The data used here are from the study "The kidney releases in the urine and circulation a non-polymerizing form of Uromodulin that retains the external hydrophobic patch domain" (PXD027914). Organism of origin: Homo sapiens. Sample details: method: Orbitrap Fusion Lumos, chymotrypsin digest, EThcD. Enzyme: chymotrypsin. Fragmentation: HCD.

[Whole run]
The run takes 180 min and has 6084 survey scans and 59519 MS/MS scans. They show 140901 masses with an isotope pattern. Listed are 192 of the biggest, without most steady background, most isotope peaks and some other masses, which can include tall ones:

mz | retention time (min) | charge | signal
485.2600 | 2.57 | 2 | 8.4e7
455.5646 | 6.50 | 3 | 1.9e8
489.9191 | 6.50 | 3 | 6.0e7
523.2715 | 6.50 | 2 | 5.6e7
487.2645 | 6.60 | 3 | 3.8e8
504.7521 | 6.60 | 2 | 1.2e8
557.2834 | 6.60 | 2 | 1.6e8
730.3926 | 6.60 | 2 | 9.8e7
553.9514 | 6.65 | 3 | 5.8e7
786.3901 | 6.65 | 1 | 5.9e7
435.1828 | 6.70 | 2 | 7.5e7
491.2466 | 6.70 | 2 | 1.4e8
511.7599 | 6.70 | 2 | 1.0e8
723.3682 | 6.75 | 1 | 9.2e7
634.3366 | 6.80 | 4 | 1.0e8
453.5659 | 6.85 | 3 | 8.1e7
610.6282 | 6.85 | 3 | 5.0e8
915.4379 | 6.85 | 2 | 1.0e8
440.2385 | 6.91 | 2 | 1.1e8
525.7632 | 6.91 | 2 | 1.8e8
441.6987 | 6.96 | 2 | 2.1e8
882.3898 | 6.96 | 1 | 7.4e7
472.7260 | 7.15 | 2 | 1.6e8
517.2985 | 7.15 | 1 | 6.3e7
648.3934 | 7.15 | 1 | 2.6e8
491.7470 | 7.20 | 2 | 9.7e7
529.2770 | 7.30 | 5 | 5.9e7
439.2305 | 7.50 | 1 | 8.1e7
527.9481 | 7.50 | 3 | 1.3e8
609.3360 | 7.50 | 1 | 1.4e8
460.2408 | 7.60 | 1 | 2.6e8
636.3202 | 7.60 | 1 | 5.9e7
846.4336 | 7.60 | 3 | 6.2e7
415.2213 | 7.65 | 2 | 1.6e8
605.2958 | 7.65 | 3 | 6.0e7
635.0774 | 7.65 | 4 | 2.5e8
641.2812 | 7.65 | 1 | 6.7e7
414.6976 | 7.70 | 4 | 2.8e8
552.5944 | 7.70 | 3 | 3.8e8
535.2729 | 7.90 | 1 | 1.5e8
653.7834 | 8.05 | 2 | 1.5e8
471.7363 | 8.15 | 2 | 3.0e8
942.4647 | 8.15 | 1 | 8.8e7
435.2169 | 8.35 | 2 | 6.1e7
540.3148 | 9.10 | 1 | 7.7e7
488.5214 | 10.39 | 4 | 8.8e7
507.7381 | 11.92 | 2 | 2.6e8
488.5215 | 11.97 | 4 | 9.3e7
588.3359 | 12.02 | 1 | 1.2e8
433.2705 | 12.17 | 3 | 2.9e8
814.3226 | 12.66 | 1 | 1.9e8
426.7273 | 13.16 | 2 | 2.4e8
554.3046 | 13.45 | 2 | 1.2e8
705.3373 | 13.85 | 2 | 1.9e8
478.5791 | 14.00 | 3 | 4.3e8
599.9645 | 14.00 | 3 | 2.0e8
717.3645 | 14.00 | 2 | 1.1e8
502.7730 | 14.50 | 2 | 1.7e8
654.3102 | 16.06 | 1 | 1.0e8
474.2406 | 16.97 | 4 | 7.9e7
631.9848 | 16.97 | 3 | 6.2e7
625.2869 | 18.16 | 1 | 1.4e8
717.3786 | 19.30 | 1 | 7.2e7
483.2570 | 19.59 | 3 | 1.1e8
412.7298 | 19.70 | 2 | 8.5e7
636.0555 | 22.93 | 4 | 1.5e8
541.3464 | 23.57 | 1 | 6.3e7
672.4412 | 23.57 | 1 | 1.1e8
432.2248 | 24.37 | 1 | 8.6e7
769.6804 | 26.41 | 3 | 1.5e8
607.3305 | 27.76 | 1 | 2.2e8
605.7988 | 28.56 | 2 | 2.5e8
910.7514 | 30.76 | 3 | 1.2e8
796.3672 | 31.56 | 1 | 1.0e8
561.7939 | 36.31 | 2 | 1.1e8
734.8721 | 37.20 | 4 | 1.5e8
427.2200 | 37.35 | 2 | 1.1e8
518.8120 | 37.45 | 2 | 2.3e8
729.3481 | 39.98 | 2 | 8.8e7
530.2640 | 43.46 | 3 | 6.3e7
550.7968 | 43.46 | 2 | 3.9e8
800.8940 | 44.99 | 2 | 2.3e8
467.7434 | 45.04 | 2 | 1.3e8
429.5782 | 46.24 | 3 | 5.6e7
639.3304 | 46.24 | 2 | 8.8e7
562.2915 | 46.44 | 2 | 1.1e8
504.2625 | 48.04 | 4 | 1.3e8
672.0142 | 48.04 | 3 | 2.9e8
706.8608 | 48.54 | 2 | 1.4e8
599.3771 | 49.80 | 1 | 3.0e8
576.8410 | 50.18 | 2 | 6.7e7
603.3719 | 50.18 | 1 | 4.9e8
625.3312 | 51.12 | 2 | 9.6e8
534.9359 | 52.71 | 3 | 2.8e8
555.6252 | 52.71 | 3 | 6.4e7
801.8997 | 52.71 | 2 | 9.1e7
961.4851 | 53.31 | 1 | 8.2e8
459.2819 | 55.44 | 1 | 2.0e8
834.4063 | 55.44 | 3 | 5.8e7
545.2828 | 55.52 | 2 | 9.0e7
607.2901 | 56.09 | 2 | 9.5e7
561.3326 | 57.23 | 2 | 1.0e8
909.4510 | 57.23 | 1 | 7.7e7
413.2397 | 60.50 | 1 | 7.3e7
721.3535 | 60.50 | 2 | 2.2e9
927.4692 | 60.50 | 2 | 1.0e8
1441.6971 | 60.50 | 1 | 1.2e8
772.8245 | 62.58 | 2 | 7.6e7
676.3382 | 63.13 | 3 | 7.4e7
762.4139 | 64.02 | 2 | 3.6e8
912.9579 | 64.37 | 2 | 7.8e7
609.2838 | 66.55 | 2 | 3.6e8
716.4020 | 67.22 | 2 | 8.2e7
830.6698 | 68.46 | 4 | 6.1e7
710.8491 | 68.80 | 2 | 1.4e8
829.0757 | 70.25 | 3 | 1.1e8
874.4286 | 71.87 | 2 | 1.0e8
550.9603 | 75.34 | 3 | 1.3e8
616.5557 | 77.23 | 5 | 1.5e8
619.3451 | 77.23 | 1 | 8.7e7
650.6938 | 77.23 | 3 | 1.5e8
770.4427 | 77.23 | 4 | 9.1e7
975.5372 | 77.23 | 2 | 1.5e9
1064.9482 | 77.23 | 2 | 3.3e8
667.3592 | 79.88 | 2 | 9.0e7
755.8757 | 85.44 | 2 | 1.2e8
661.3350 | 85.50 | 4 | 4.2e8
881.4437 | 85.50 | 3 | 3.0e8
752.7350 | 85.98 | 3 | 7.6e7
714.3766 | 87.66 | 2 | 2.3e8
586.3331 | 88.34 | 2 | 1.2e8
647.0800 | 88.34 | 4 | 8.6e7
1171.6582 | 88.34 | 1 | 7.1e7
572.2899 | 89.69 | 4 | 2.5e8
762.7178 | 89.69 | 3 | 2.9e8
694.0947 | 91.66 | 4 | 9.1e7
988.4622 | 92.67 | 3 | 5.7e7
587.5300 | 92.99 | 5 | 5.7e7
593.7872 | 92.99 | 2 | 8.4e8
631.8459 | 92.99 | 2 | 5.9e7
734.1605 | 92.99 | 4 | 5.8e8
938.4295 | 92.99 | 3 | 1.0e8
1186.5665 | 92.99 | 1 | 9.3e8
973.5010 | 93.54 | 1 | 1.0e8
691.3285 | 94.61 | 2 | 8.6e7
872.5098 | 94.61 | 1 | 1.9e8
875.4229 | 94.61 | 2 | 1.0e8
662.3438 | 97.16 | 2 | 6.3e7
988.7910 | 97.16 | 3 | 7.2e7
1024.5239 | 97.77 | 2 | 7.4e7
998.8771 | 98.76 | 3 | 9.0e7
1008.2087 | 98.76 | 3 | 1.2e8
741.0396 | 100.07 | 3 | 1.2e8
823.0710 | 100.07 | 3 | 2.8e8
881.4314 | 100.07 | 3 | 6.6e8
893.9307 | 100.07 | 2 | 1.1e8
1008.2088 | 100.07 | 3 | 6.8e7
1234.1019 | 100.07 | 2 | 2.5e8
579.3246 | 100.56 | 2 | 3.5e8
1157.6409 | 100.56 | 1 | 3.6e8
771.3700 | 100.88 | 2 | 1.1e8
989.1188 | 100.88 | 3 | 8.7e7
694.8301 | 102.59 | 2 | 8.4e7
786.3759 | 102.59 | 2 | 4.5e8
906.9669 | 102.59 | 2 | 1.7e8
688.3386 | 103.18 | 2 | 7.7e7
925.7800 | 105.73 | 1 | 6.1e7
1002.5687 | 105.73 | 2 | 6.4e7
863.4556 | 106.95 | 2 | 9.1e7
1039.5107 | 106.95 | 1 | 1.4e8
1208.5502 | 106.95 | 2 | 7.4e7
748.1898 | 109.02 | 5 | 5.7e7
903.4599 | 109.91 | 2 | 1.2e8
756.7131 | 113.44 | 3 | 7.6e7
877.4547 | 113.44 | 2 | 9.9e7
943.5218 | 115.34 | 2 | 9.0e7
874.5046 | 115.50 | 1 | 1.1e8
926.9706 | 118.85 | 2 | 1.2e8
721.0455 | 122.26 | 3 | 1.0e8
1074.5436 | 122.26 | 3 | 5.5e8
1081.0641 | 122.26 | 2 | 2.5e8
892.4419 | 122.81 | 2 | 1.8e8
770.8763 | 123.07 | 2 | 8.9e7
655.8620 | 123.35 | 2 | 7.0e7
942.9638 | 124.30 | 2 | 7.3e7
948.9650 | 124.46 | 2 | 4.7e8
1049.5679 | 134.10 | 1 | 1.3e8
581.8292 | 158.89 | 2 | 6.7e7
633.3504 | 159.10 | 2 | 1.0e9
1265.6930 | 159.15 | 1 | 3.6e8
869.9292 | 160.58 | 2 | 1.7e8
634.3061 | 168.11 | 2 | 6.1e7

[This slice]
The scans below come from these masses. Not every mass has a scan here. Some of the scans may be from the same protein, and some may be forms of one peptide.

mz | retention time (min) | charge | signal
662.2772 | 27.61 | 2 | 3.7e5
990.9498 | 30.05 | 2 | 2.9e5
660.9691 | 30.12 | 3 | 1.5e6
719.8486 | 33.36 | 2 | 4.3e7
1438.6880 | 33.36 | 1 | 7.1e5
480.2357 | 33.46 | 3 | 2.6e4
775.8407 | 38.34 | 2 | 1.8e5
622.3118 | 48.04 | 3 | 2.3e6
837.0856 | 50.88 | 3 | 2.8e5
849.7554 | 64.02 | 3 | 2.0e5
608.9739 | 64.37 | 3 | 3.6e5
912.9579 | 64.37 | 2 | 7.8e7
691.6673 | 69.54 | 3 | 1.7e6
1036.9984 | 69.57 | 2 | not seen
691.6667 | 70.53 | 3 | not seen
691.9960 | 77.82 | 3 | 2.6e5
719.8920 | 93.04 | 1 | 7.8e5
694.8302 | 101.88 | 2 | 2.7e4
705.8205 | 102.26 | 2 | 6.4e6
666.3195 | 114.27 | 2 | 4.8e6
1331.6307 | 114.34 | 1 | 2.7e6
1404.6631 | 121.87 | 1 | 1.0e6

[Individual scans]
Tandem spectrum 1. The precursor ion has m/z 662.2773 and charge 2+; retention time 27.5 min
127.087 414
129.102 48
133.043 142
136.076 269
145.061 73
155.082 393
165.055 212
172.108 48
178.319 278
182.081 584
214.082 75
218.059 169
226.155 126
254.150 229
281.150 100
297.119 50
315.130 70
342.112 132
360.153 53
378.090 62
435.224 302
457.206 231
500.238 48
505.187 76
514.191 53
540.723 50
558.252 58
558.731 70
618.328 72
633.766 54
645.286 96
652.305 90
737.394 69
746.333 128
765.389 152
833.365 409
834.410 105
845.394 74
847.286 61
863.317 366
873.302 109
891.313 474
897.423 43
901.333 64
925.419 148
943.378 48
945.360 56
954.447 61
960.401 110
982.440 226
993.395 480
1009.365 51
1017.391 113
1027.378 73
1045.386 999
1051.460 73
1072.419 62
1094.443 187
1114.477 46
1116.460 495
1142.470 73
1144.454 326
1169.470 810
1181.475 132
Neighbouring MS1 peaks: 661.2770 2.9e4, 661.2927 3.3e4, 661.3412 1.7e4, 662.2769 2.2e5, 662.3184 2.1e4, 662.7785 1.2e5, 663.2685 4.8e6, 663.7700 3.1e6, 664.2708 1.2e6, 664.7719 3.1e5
Candidate sequences: {"GPPERDLC[+57.0215]GC[+57.0215]Y": 0.99}
Fragment assignments:
182.08: y1 +Y
342.11: y2 +C[+57.0215]
943.38: y7
1072.42: y8 +E
1169.47: y9 +P
633.77: y10++ +P
155.08: b2 +GP
652.31: b6
765.39: b7 +L
925.42: b8 +C[+57.0215]
982.44: b9 +G
1142.47: b10 +C[+57.0215]
127.09: a2
737.39: a7
897.42: a8
954.45: a9
1114.48: a10
378.09: int C[+57.0215]GC[+57.0215]
133.04: Imm-C(cam)
136.08: Imm-Y

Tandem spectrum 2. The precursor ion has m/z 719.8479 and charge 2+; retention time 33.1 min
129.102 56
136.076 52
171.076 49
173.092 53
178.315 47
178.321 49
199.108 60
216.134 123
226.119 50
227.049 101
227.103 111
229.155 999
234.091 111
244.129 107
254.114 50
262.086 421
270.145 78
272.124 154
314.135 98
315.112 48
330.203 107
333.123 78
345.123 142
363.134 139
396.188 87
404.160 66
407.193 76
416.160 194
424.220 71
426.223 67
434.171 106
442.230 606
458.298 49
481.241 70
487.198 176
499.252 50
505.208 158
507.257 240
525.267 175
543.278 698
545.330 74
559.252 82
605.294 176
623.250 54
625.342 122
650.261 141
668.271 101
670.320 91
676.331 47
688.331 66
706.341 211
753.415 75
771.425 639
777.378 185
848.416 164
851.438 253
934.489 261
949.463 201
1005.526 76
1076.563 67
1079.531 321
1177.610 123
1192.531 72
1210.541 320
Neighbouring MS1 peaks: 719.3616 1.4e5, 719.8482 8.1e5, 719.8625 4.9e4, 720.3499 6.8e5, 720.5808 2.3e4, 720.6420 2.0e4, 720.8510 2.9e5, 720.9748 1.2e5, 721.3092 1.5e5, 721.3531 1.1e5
Candidate sequences: {"TC[+57.0215]TAAYPESKTPL": 0.99}
Fragment assignments:
229.16: y2 +PL
330.20: y3 +T
458.30: y4 +K
545.33: y5 +S
771.43: y7 +PE
934.49: y8 +Y
1005.53: y9 +A
1076.56: y10 +A
1177.61: y11 +T
262.09: b2 +TC[+57.0215]
363.13: b3 +T
434.17: b4 +A
505.21: b5 +A
668.27: b6 +Y
1210.54: b11
753.42: y7-H2O
345.12: b3-H2O
416.16: b4-H2O
487.20: b5-H2O
650.26: b6-H2O
1192.53: b11-H2O
234.09: a2
173.09: int TA
199.11: int TP
216.13: int SK
226.12: int TAA-H2O
227.10: int PE
244.13: int TAA
314.14: int PES
315.11: int C[+57.0215]TA-H2O
333.12: int C[+57.0215]TA
404.16: int C[+57.0215]TAA
407.19: int TAAY
442.23: int PESK
543.28: int PESKT
136.08: Imm-Y

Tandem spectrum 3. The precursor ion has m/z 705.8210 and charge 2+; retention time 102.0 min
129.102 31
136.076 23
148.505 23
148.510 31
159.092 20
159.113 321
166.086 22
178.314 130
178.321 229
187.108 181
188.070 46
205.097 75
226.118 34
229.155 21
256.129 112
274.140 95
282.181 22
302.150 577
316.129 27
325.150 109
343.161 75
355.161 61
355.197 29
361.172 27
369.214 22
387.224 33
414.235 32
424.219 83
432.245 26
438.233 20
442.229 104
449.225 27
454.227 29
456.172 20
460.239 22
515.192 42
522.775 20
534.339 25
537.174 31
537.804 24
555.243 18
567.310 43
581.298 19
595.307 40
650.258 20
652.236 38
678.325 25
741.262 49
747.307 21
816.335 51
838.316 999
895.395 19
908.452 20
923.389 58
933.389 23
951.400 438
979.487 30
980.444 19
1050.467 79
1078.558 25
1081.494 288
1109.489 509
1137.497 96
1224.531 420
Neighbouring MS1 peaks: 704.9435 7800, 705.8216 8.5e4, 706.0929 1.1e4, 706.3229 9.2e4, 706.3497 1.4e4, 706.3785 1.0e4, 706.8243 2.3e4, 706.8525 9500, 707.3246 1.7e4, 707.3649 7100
Candidate sequences: {"SVSSVLPGC[+57.0215]AEPW and a sodium ion in place of a proton (+21.982 Da), position not fixed by the fragments": 0.90}
Fragment assignments:
205.10: y1 +W
302.15: y2 +P
741.26: y6
838.32: y7 +P
951.40: y8 +L
1050.47: y9 +V
1137.50: y10 +S
1224.53: y11 +S
187.11: b2 +SV
274.14: b3 +S
361.17: b4 +S
460.24: b5 +V
1109.49: b11
933.39: y8-H2O
256.13: b3-H2O
343.16: b4-H2O
442.23: b5-H2O
159.11: a2
432.25: a5
1081.49: a11
387.22: int SSVL
537.17: int PGC[+57.0215]AE[+21.9819]
159.09: Imm-W

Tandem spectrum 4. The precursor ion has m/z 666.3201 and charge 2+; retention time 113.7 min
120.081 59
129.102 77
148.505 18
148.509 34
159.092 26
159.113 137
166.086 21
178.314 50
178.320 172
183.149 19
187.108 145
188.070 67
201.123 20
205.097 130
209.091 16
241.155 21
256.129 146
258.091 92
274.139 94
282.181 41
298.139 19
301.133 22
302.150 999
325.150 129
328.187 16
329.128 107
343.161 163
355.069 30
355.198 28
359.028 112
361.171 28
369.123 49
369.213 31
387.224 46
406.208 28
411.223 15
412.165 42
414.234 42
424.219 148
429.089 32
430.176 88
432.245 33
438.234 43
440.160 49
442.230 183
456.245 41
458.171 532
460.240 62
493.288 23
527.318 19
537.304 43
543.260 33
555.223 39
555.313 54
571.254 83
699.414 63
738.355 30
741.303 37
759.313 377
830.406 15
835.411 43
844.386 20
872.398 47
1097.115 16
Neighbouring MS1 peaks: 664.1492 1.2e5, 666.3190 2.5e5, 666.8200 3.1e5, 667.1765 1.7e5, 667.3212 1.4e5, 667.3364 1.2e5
Relative to scan 3, the neutral mass is about 79.00 Da lighter. The peaks in common include scan 3's b2, b3, b4, b5, y1 and y2. Shifted by that mass: that scan's y7 to 759.31, y8 to 872.40.
Candidate sequences: {"SVSSVLPGCAEPW": 0.99}
Fragment assignments:
205.10: y1 +W
302.15: y2 +P
759.31: y7
872.40: y8 +L
187.11: b2 +SV
274.14: b3 +S
361.17: b4 +S
460.24: b5 +V
830.41: b9
741.30: y7-H2O
256.13: b3-H2O
343.16: b4-H2O
442.23: b5-H2O
555.31: b6-H2O
159.11: a2
432.25: a5
258.09: int PGC
298.14: int AEP
329.13: int PGCA
387.22: int SSVL
458.17: int PGCAE
555.22: int PGCAEP
159.09: Imm-W

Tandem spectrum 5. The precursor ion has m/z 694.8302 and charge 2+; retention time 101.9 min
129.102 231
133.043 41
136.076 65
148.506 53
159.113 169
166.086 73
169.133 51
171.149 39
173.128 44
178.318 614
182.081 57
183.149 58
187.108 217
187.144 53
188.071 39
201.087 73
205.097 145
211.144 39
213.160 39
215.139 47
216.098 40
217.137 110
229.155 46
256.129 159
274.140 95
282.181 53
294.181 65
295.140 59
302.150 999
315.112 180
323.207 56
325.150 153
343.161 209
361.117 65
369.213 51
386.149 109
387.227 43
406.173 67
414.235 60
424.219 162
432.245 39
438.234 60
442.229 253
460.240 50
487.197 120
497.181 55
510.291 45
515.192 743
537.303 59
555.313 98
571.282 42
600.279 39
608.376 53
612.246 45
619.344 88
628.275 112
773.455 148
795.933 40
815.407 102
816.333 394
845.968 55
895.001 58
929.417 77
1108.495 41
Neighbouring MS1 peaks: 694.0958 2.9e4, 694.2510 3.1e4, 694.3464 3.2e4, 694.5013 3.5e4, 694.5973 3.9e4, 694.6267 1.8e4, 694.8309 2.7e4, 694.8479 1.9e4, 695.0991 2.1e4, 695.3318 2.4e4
Against scan 4, the neutral mass is about 57.02 Da heavier. Shared peaks include scan 4's b2, b3, b5, y1 and y2. Moved by the same mass: scan 4's y7 to 816.33, y8 to 929.42.
Candidate sequences: {"SVSSVLPGC[+57.0215]AEPW": 0.99}
Fragment assignments:
205.10: y1 +W
302.15: y2 +P
816.33: y7
929.42: y8 +L
187.11: b2 +SV
274.14: b3 +S
460.24: b5 +SV
256.13: b3-H2O
343.16: b4-H2O
442.23: b5-H2O
555.31: b6-H2O
159.11: a2
432.25: a5
315.11: int PGC[+57.0215]
361.12: int C[+57.0215]AE
386.15: int PGC[+57.0215]A
515.19: int PGC[+57.0215]AE
612.25: int PGC[+57.0215]AEP
133.04: Imm-C(cam)

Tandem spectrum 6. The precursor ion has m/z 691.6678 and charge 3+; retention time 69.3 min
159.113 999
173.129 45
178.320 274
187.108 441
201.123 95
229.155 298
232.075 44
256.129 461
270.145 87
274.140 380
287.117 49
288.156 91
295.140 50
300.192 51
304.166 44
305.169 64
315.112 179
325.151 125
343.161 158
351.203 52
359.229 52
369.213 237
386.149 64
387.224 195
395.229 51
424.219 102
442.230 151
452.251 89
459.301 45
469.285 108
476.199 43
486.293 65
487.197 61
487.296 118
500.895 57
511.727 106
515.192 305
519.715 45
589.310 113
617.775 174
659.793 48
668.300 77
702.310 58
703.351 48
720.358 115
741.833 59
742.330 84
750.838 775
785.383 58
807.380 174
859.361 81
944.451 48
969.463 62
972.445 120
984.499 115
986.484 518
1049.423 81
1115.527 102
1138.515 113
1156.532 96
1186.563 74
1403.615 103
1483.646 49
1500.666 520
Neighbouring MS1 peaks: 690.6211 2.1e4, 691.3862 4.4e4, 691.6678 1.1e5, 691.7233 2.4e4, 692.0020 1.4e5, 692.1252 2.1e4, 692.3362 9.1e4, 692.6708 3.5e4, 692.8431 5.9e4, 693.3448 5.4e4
Compared with scan 5, this peptide measures about 684.34 Da heavier. The peaks in common include scan 5's b2 and b3. Moved by the same mass: scan 5's y2 to 986.48 (y8 here), y7 to 1500.67 (y13 here).
Candidate sequences: {"SVSSVLPGC[+57.0215]AEPWNHGKTF": 0.99}
Fragment assignments:
395.23: y3 +KTF
452.25: y4 +G
589.31: y5 +H
703.35: y6 +N
986.48: y8 +PW
1115.53: y9 +E
1186.56: y10 +A
1403.62: y12 +GC[+57.0215]
702.31: y12++
1500.67: y13 +P
750.84: y13++
807.38: y14++ +L
187.11: b2 +SV
274.14: b3 +S
969.46: y8-NH3
1483.65: y13-NH3
741.83: y13-H2O++
742.33: y13-NH3++
256.13: b3-H2O
343.16: b4-H2O
442.23: b5-H2O
159.11: a2
232.08: int C[+57.0215]A
300.19: int SVL
315.11: int PGC[+57.0215]
386.15: int PGC[+57.0215]A
387.22: int SSVL
515.19: int PGC[+57.0215]AE
720.36: int PWNHGK

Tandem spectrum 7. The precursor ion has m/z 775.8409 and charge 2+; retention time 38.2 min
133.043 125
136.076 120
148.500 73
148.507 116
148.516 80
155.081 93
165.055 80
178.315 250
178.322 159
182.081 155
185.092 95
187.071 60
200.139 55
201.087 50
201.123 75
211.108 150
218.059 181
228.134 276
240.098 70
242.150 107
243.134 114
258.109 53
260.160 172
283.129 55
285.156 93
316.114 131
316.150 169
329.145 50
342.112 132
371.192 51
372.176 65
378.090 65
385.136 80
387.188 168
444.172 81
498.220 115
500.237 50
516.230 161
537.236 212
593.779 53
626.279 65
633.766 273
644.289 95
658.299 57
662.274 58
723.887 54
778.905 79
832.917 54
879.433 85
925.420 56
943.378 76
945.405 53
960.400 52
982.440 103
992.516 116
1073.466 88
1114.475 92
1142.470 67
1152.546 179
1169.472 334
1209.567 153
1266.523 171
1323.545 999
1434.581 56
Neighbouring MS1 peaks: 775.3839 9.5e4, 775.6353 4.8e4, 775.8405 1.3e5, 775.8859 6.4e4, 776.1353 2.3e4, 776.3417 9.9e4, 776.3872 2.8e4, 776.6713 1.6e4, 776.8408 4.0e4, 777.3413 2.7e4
Against scan 1, this peptide measures about 227.13 Da heavier. Recurring here: scan 1's y1, y2, y7, y9 and y10++. Moved by the same mass: that scan's b6 to 879.43 (b8 here), b7 to 992.52 (b9 here), b8 to 1152.55 (b10 here), b9 to 1209.57 (b11 here).
Candidate sequences: {"VQGPPERDLC[+57.0215]GC[+57.0215]Y": 0.99}
Fragment assignments:
182.08: y1 +Y
342.11: y2 +C[+57.0215]
943.38: y7
1169.47: y9 +PE
1266.52: y10 +P
633.77: y10++
1323.55: y11 +G
662.27: y11++
228.13: b2 +VQ
285.16: b3 +G
879.43: b8
992.52: b9 +L
1152.55: b10 +C[+57.0215]
1209.57: b11 +G
1434.58: y12-NH3
211.11: b2-NH3
200.14: a2
155.08: int GP
218.06: int C[+57.0215]G
378.09: int C[+57.0215]GC[+57.0215]
133.04: Imm-C(cam)
136.08: Imm-Y

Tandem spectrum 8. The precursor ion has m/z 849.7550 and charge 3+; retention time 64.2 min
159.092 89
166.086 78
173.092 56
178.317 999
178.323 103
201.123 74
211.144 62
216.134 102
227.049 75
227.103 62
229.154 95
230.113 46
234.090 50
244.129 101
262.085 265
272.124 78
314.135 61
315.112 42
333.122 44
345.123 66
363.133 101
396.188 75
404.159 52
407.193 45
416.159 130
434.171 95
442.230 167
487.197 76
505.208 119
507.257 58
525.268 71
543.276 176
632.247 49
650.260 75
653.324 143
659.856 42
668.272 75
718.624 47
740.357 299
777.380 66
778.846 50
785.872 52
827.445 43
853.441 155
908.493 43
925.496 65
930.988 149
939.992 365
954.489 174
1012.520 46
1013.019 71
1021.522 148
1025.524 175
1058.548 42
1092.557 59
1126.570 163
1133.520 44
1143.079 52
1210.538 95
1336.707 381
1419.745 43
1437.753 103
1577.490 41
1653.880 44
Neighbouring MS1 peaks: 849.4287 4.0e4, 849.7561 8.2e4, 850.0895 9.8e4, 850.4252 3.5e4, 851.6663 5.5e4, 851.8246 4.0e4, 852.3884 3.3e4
Candidate sequences: {"TC[+57.0215]TAAYPESKTPLTATLSKSGNTF isolated at M+1": 0.99}
Fragment assignments:
166.09: y1 +F
653.32: y6
740.36: y7 +S
853.44: y8 +L
954.49: y9 +T
1025.52: y10 +A
1126.57: y11 +T
1336.71: y13 +PL
1437.75: y14 +T
939.99: y18++
1021.52: y19++ +Y
1092.56: y21++ +AA
1143.08: y22++ +T
262.09: b2 +TC[+57.0215]
363.13: b3 +T
434.17: b4 +A
505.21: b5 +A
668.27: b6 +Y
1210.54: b11
659.86: y13-H2O++
1419.75: y14-H2O
930.99: y18-H2O++
1012.52: y19-H2O++
1013.02: y19-NH3++
345.12: b3-H2O
416.16: b4-H2O
487.20: b5-H2O
650.26: b6-H2O
234.09: a2
173.09: int TA
201.12: int LS
211.14: int PL
216.13: int SK
227.10: int PE
244.13: int TAA
314.14: int PES
315.11: int C[+57.0215]TA-H2O
333.12: int C[+57.0215]TA
404.16: int C[+57.0215]TAA
407.19: int TAAY
442.23: int PESK
543.28: int PESKT

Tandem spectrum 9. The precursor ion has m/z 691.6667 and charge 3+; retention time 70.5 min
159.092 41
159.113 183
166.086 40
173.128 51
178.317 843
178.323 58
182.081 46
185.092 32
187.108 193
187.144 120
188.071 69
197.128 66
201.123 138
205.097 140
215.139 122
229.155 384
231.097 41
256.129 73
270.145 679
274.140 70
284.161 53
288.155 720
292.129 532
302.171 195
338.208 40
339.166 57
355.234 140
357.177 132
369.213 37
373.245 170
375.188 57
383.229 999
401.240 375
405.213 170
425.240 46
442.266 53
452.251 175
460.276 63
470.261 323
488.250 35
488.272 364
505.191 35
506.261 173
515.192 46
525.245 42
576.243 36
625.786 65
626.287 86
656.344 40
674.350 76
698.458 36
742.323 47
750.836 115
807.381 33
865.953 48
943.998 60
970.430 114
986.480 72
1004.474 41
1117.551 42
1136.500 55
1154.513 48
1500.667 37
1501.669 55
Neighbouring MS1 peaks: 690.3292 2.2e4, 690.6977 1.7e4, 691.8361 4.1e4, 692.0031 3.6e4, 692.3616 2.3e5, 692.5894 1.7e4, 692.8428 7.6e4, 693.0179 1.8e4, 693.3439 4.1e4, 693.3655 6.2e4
Same precursor as scan 6. Recurring here: that scan's b2, b3, y4, y8, y13, y13++ and y14++.
Candidate sequences: {"SVSSVLPGC[+57.0215]AEPWNHGKTF": 0.90}
Fragment assignments:
166.09: y1 +F
452.25: y4 +GKT
986.48: y8
1500.67: y13
750.84: y13++
807.38: y14++ +L
187.11: b2 +SV
274.14: b3 +S
742.32: y13-NH3++
256.13: b3-H2O
159.11: a2
159.09: Imm-W
1501.67: y13 isotope

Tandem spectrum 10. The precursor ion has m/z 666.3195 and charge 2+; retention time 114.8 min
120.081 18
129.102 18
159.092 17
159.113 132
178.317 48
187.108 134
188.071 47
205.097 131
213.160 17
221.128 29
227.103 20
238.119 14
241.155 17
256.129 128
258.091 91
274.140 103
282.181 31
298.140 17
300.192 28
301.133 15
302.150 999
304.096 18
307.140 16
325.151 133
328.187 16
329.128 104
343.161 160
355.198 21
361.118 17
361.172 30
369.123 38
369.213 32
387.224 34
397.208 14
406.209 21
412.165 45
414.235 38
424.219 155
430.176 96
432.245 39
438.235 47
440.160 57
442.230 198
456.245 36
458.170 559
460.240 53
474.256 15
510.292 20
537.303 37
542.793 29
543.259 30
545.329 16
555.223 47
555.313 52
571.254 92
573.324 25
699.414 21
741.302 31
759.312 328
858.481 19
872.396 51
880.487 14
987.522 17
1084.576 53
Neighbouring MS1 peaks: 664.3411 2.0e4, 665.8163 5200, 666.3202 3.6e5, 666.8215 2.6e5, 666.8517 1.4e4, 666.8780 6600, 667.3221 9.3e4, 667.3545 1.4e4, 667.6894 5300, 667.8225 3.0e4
Same precursor as scan 4. The peaks in common include scan 4's b2, b3, b4, b5, y1, y2, y7 and y8.
Candidate sequences: {"SVSSVLPGCAEPW": 0.99}
Fragment assignments:
205.10: y1 +W
302.15: y2 +P
759.31: y7
872.40: y8 +L
187.11: b2 +SV
274.14: b3 +S
361.17: b4 +S
460.24: b5 +V
573.32: b6 +L
741.30: y7-H2O
256.13: b3-H2O
343.16: b4-H2O
442.23: b5-H2O
555.31: b6-H2O
159.11: a2
432.25: a5
545.33: a6
213.16: int VL
227.10: int EP
258.09: int PGC
282.18: int SVL-H2O
298.14: int AEP
300.19: int SVL
304.10: int CAE
329.13: int PGCA
361.12: int GCAE
387.22: int SSVL
458.17: int PGCAE
555.22: int PGCAEP
159.09: Imm-W

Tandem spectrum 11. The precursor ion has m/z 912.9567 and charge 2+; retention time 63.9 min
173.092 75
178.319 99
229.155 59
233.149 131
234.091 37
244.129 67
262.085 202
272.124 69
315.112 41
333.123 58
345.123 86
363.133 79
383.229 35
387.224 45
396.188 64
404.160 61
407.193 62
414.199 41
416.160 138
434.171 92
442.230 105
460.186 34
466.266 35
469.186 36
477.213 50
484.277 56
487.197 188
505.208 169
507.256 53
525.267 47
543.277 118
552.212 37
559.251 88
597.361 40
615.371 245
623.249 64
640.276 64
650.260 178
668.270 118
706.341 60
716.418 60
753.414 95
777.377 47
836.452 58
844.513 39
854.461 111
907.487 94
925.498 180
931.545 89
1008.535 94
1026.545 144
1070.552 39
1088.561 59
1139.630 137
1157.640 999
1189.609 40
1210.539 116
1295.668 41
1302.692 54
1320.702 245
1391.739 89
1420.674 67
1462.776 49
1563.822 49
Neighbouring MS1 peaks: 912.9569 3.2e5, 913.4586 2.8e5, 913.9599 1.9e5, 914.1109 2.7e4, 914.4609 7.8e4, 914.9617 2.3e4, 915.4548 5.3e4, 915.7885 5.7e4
Compared with scan 2, the neutral mass is about 386.22 Da heavier. The peaks in common include that scan's b2, b3, b4, b5, b6 and b11. Shifted by that mass: that scan's y2 to 615.37 (y6 here), y3 to 716.42 (y7 here), y4 to 844.51 (y8 here), y5 to 931.55 (y9 here), y7 to 1157.64 (y11 here).
Candidate sequences: {"TC[+57.0215]TAAYPESKTPLTATL": 0.99}
Fragment assignments:
233.15: y2 +TL
615.37: y6
716.42: y7 +T
844.51: y8 +K
931.55: y9 +S
1157.64: y11 +PE
1320.70: y12 +Y
1391.74: y13 +A
1462.78: y14 +A
1563.82: y15 +T
262.09: b2 +TC[+57.0215]
363.13: b3 +T
434.17: b4 +A
505.21: b5 +A
668.27: b6 +Y
1210.54: b11
1420.67: b13 +PL
387.22: y4-H2O
597.36: y6-H2O
1139.63: y11-H2O
1302.69: y12-H2O
345.12: b3-H2O
416.16: b4-H2O
487.20: b5-H2O
650.26: b6-H2O
234.09: a2
477.21: a5
640.28: a6
173.09: int TA
244.13: int TAA
315.11: int C[+57.0215]TA-H2O
333.12: int C[+57.0215]TA
383.23: int PLTA
404.16: int C[+57.0215]TAA
407.19: int TAAY
442.23: int PESK
484.28: int PLTAT
543.28: int PESKT

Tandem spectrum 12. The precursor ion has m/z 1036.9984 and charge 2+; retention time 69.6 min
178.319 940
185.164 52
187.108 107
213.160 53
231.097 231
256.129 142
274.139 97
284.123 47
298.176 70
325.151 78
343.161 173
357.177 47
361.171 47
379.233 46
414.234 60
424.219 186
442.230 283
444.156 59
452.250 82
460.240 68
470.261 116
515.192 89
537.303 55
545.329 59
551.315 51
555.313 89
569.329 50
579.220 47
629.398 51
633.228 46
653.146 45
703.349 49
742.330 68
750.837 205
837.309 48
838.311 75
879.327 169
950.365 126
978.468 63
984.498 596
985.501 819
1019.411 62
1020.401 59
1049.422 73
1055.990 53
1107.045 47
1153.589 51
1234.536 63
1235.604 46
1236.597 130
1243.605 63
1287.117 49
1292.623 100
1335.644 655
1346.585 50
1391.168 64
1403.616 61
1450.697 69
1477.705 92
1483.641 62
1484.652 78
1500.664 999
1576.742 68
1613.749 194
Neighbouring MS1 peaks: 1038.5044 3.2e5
Same neutral mass as scan 6, at another charge and at about the same time. Recurring here: that scan's b2, b3, y4, y6, y12, y13 and y13++.
Candidate sequences: {"SVSSVLPGC[+57.0215]AEPWNHGKTF": 0.99}
Fragment assignments:
452.25: y4
703.35: y6 +NH
1346.59: y11
1403.62: y12 +G
1500.66: y13 +P
750.84: y13++
1613.75: y14 +L
187.11: b2 +SV
274.14: b3 +S
361.17: b4 +S
460.24: b5 +V
1483.64: y13-NH3
742.33: y13-NH3++
256.13: b3-H2O
343.16: b4-H2O
442.23: b5-H2O
555.31: b6-H2O
515.19: int PGC[+57.0215]AE
1484.65: y13-NH3 isotope

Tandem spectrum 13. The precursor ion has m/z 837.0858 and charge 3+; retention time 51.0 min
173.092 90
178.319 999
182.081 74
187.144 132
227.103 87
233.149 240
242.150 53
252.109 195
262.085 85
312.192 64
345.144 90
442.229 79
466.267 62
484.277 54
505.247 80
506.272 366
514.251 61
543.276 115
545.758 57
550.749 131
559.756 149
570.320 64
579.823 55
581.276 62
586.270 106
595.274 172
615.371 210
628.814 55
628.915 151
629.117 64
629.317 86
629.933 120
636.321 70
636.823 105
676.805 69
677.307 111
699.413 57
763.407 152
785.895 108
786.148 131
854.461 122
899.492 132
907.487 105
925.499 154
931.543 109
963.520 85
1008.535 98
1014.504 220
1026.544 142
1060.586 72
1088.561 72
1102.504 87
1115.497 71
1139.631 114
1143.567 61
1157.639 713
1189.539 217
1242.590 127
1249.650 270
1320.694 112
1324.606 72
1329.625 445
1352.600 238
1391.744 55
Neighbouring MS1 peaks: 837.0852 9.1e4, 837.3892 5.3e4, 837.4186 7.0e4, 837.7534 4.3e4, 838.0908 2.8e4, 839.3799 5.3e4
Against scan 11, the neutral mass is about 684.34 Da heavier. Recurring here: that scan's y2, y6, y9, y11, y12 and y13. Moved by the same mass: scan 11's b5 to 1189.54 (b11 here), b6 to 1352.60 (b12 here).
Candidate sequences: {"NHGKTFTC[+57.0215]TAAYPESKTPLTATL": 0.90}
Fragment assignments:
233.15: y2 +TL
615.37: y6
931.54: y9 +SKT
1060.59: y10 +E
1157.64: y11 +P
1320.69: y12 +Y
1391.74: y13 +A
252.11: b2 +NH
559.76: b10++
1189.54: b11 +A
595.27: b11++
1352.60: b12 +Y
676.81: b12++
1139.63: y11-H2O
570.32: y11-H2O++
550.75: b10-H2O++
586.27: b11-H2O++
1324.61: a12
312.19: int TPL
442.23: int PESK
484.28: int PLTAT
543.28: int PESKT
677.31: b12++ isotope

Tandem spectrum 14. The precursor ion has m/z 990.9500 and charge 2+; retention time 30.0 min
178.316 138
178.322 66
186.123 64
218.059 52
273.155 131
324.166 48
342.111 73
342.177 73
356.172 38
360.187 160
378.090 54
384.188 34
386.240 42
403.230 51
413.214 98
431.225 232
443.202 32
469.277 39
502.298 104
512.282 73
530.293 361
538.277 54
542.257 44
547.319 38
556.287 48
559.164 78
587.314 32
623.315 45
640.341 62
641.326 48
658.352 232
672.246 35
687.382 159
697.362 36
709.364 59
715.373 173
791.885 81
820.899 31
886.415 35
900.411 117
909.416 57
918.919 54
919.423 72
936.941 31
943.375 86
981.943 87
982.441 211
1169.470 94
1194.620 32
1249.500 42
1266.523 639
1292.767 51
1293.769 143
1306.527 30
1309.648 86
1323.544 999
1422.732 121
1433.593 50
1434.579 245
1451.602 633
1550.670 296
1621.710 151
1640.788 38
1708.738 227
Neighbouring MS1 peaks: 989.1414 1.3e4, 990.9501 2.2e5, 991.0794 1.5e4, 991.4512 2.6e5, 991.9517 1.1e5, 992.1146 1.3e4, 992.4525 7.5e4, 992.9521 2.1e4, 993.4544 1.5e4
Against scan 7, this peptide measures about 430.22 Da heavier. Recurring here: scan 7's y2, y7, y9, y10 and y11. Moved by the same mass: scan 7's b2 to 658.35 (b7 here), b3 to 715.37 (b8 here), b8 to 1309.65 (b13 here), b9 to 1422.73 (b14 here).
Candidate sequences: {"SGKSAVQGPPERDLC[+57.0215]GC[+57.0215]Y": 0.99}
Fragment assignments:
342.11: y2 +C[+57.0215]Y
559.16: y4 +C[+57.0215]G
672.25: y5 +L
943.38: y7 +RD
1169.47: y9 +PE
1266.52: y10 +P
1323.54: y11 +G
1451.60: y12 +Q
1550.67: y13 +V
1621.71: y14 +A
1708.74: y15 +S
918.92: y16++ +K
273.16: b3 +SGK
360.19: b4 +S
431.23: b5 +A
530.29: b6 +V
658.35: b7 +Q
715.37: b8 +G
1194.62: b12
1309.65: b13 +D
1422.73: b14 +L
791.89: b15++ +C[+57.0215]
900.41: b17++ +GC[+57.0215]
1249.50: y10-NH3
1306.53: y11-NH3
1433.59: y12-H2O
1434.58: y12-NH3
342.18: b4-H2O
413.21: b5-H2O
512.28: b6-H2O
640.34: b7-H2O
641.33: b7-NH3
697.36: b8-H2O
403.23: a5
502.30: a6
687.38: a8
981.94: prec-H2O++
982.44: prec-NH3++
186.12: int GK
218.06: int C[+57.0215]G
378.09: int C[+57.0215]GC[+57.0215]
386.24: int KSAV
919.42: y16++ isotope

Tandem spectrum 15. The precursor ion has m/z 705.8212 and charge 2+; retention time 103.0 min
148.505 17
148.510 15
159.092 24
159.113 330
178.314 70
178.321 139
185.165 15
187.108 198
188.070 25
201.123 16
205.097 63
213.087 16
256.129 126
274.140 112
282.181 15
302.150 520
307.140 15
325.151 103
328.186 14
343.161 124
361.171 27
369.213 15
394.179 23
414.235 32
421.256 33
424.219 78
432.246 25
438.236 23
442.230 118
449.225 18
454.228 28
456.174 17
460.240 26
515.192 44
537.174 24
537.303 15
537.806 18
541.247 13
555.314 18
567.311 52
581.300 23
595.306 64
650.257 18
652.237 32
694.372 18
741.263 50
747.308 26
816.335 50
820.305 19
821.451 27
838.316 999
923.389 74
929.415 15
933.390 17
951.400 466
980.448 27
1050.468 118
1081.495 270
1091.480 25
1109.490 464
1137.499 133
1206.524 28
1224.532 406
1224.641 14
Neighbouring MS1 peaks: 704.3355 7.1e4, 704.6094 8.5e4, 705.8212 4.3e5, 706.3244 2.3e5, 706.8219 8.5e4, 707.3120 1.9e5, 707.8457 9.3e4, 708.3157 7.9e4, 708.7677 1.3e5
The same precursor as scan 3. The peaks in common include scan 3's y1, y2, y6, y7, y8, y9, y10 and y11.
Candidate sequences: {"SVSSVLPGC[+57.0215]AEPW with a sodium ion in place of a proton (+21.982 Da) (unlocalised)": 0.90}
Fragment assignments:
205.10: y1 +W
302.15: y2 +P
741.26: y6
838.32: y7 +P
951.40: y8 +L
1050.47: y9 +V
1137.50: y10 +S
1224.53: y11 +S
187.11: b2 +SV
274.14: b3 +S
361.17: b4 +S
460.24: b5 +V
1109.49: b11
820.31: y7-H2O
933.39: y8-H2O
256.13: b3-H2O
343.16: b4-H2O
442.23: b5-H2O
555.31: b6-H2O
1091.48: b11-H2O
159.11: a2
432.25: a5
1081.50: a11
537.17: int PGC[+57.0215]AE[+21.9819]
159.09: Imm-W

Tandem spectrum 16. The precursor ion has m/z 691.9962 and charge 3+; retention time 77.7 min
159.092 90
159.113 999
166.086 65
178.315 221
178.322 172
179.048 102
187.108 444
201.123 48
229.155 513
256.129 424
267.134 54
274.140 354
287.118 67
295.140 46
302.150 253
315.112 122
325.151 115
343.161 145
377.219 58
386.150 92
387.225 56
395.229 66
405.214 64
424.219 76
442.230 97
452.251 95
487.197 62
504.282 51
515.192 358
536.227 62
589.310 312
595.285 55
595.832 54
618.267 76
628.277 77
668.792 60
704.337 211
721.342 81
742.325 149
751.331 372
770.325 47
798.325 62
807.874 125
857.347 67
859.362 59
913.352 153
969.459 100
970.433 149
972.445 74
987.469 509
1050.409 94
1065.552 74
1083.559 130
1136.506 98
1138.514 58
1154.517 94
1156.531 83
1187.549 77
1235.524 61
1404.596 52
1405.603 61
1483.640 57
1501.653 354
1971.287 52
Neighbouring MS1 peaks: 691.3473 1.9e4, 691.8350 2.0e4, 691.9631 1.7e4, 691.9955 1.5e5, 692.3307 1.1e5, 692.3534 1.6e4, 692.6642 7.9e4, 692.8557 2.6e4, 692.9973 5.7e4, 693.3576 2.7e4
Compared with scan 12, the neutral mass is about 0.98 Da heavier. The peaks in common include scan 12's b2, b3 and y4. Moved by the same mass, divided by the ion's charge: scan 12's y6 to 704.34, y12 to 1404.60, y13 to 1501.65, y13++ to 751.33.
Candidate sequences: {"SVSSVLPGC[+57.0215]AEPWN[+0.9840]HGKTF": 0.99}
Fragment assignments:
166.09: y1 +F
267.13: y2 +T
395.23: y3 +K
452.25: y4 +G
589.31: y5 +H
704.34: y6 +N[+0.9840]
987.47: y8 +PW
1187.55: y10 +AE
1404.60: y12 +GC[+57.0215]
1501.65: y13 +P
751.33: y13++
807.87: y14++ +L
187.11: b2 +SV
274.14: b3 +S
377.22: y3-H2O
969.46: y8-H2O
970.43: y8-NH3
1483.64: y13-H2O
742.33: y13-H2O++
256.13: b3-H2O
343.16: b4-H2O
442.23: b5-H2O
159.11: a2
315.11: int PGC[+57.0215]
386.15: int PGC[+57.0215]A
387.23: int SSVL
515.19: int PGC[+57.0215]AE
536.23: int PWN[+0.9840]H
721.34: int PWN[+0.9840]HGK
159.09: Imm-W
1405.60: y12 isotope

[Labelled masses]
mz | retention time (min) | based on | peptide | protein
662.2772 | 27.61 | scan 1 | GPPERDLC[+57.0215]GC[+57.0215]Y | IGHA1 (or a close relative)
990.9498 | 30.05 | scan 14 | SGKSAVQGPPERDLC[+57.0215]GC[+57.0215]Y | IGHA1 (or a close relative)
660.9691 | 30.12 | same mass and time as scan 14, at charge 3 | SGKSAVQGPPERDLC[+57.0215]GC[+57.0215]Y | IGHA1 (or a close relative)
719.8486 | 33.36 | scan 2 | TC[+57.0215]TAAYPESKTPL | IGHA1
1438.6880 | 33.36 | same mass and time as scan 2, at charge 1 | TC[+57.0215]TAAYPESKTPL | IGHA1
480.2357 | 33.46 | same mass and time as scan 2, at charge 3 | TC[+57.0215]TAAYPESKTPL | IGHA1
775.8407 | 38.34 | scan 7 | VQGPPERDLC[+57.0215]GC[+57.0215]Y | IGHA1 (or a close relative)
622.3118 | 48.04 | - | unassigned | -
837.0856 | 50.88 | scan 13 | NHGKTFTC[+57.0215]TAAYPESKTPLTATL | IGHA1
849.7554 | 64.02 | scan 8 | TC[+57.0215]TAAYPESKTPLTATLSKSGNTF isolated at M+1 | IGHA1
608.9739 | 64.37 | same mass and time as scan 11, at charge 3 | TC[+57.0215]TAAYPESKTPLTATL | IGHA1
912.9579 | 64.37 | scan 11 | TC[+57.0215]TAAYPESKTPLTATL | IGHA1
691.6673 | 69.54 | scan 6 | SVSSVLPGC[+57.0215]AEPWNHGKTF | IGHA1
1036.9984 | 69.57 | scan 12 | SVSSVLPGC[+57.0215]AEPWNHGKTF | IGHA1
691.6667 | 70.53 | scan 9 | SVSSVLPGC[+57.0215]AEPWNHGKTF | IGHA1
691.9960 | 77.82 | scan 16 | SVSSVLPGC[+57.0215]AEPWN[+0.9840]HGKTF | IGHA1
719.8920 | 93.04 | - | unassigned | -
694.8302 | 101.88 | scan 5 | SVSSVLPGC[+57.0215]AEPW | IGHA1
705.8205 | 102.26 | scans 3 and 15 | SVSSVLPGC[+57.0215]AEPW, carrying a sodium ion in place of a proton (+21.982 Da) at an undetermined site | IGHA1
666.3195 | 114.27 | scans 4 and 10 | SVSSVLPGCAEPW | IGHA1
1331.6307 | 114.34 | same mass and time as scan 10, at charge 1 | SVSSVLPGCAEPW | IGHA1
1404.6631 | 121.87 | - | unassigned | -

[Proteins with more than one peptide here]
- Scans 1, 2, 3, 4, 5, 6, 7, 8, 9, 10, 11, 12, 13, 14, 15 and 16: 9 peptides of Immunoglobulin heavy constant alpha 1 (IGHA1, P01876). These scans cover residues 166-226 of its 398 residues. 3 of the peptides could also come from a close relative.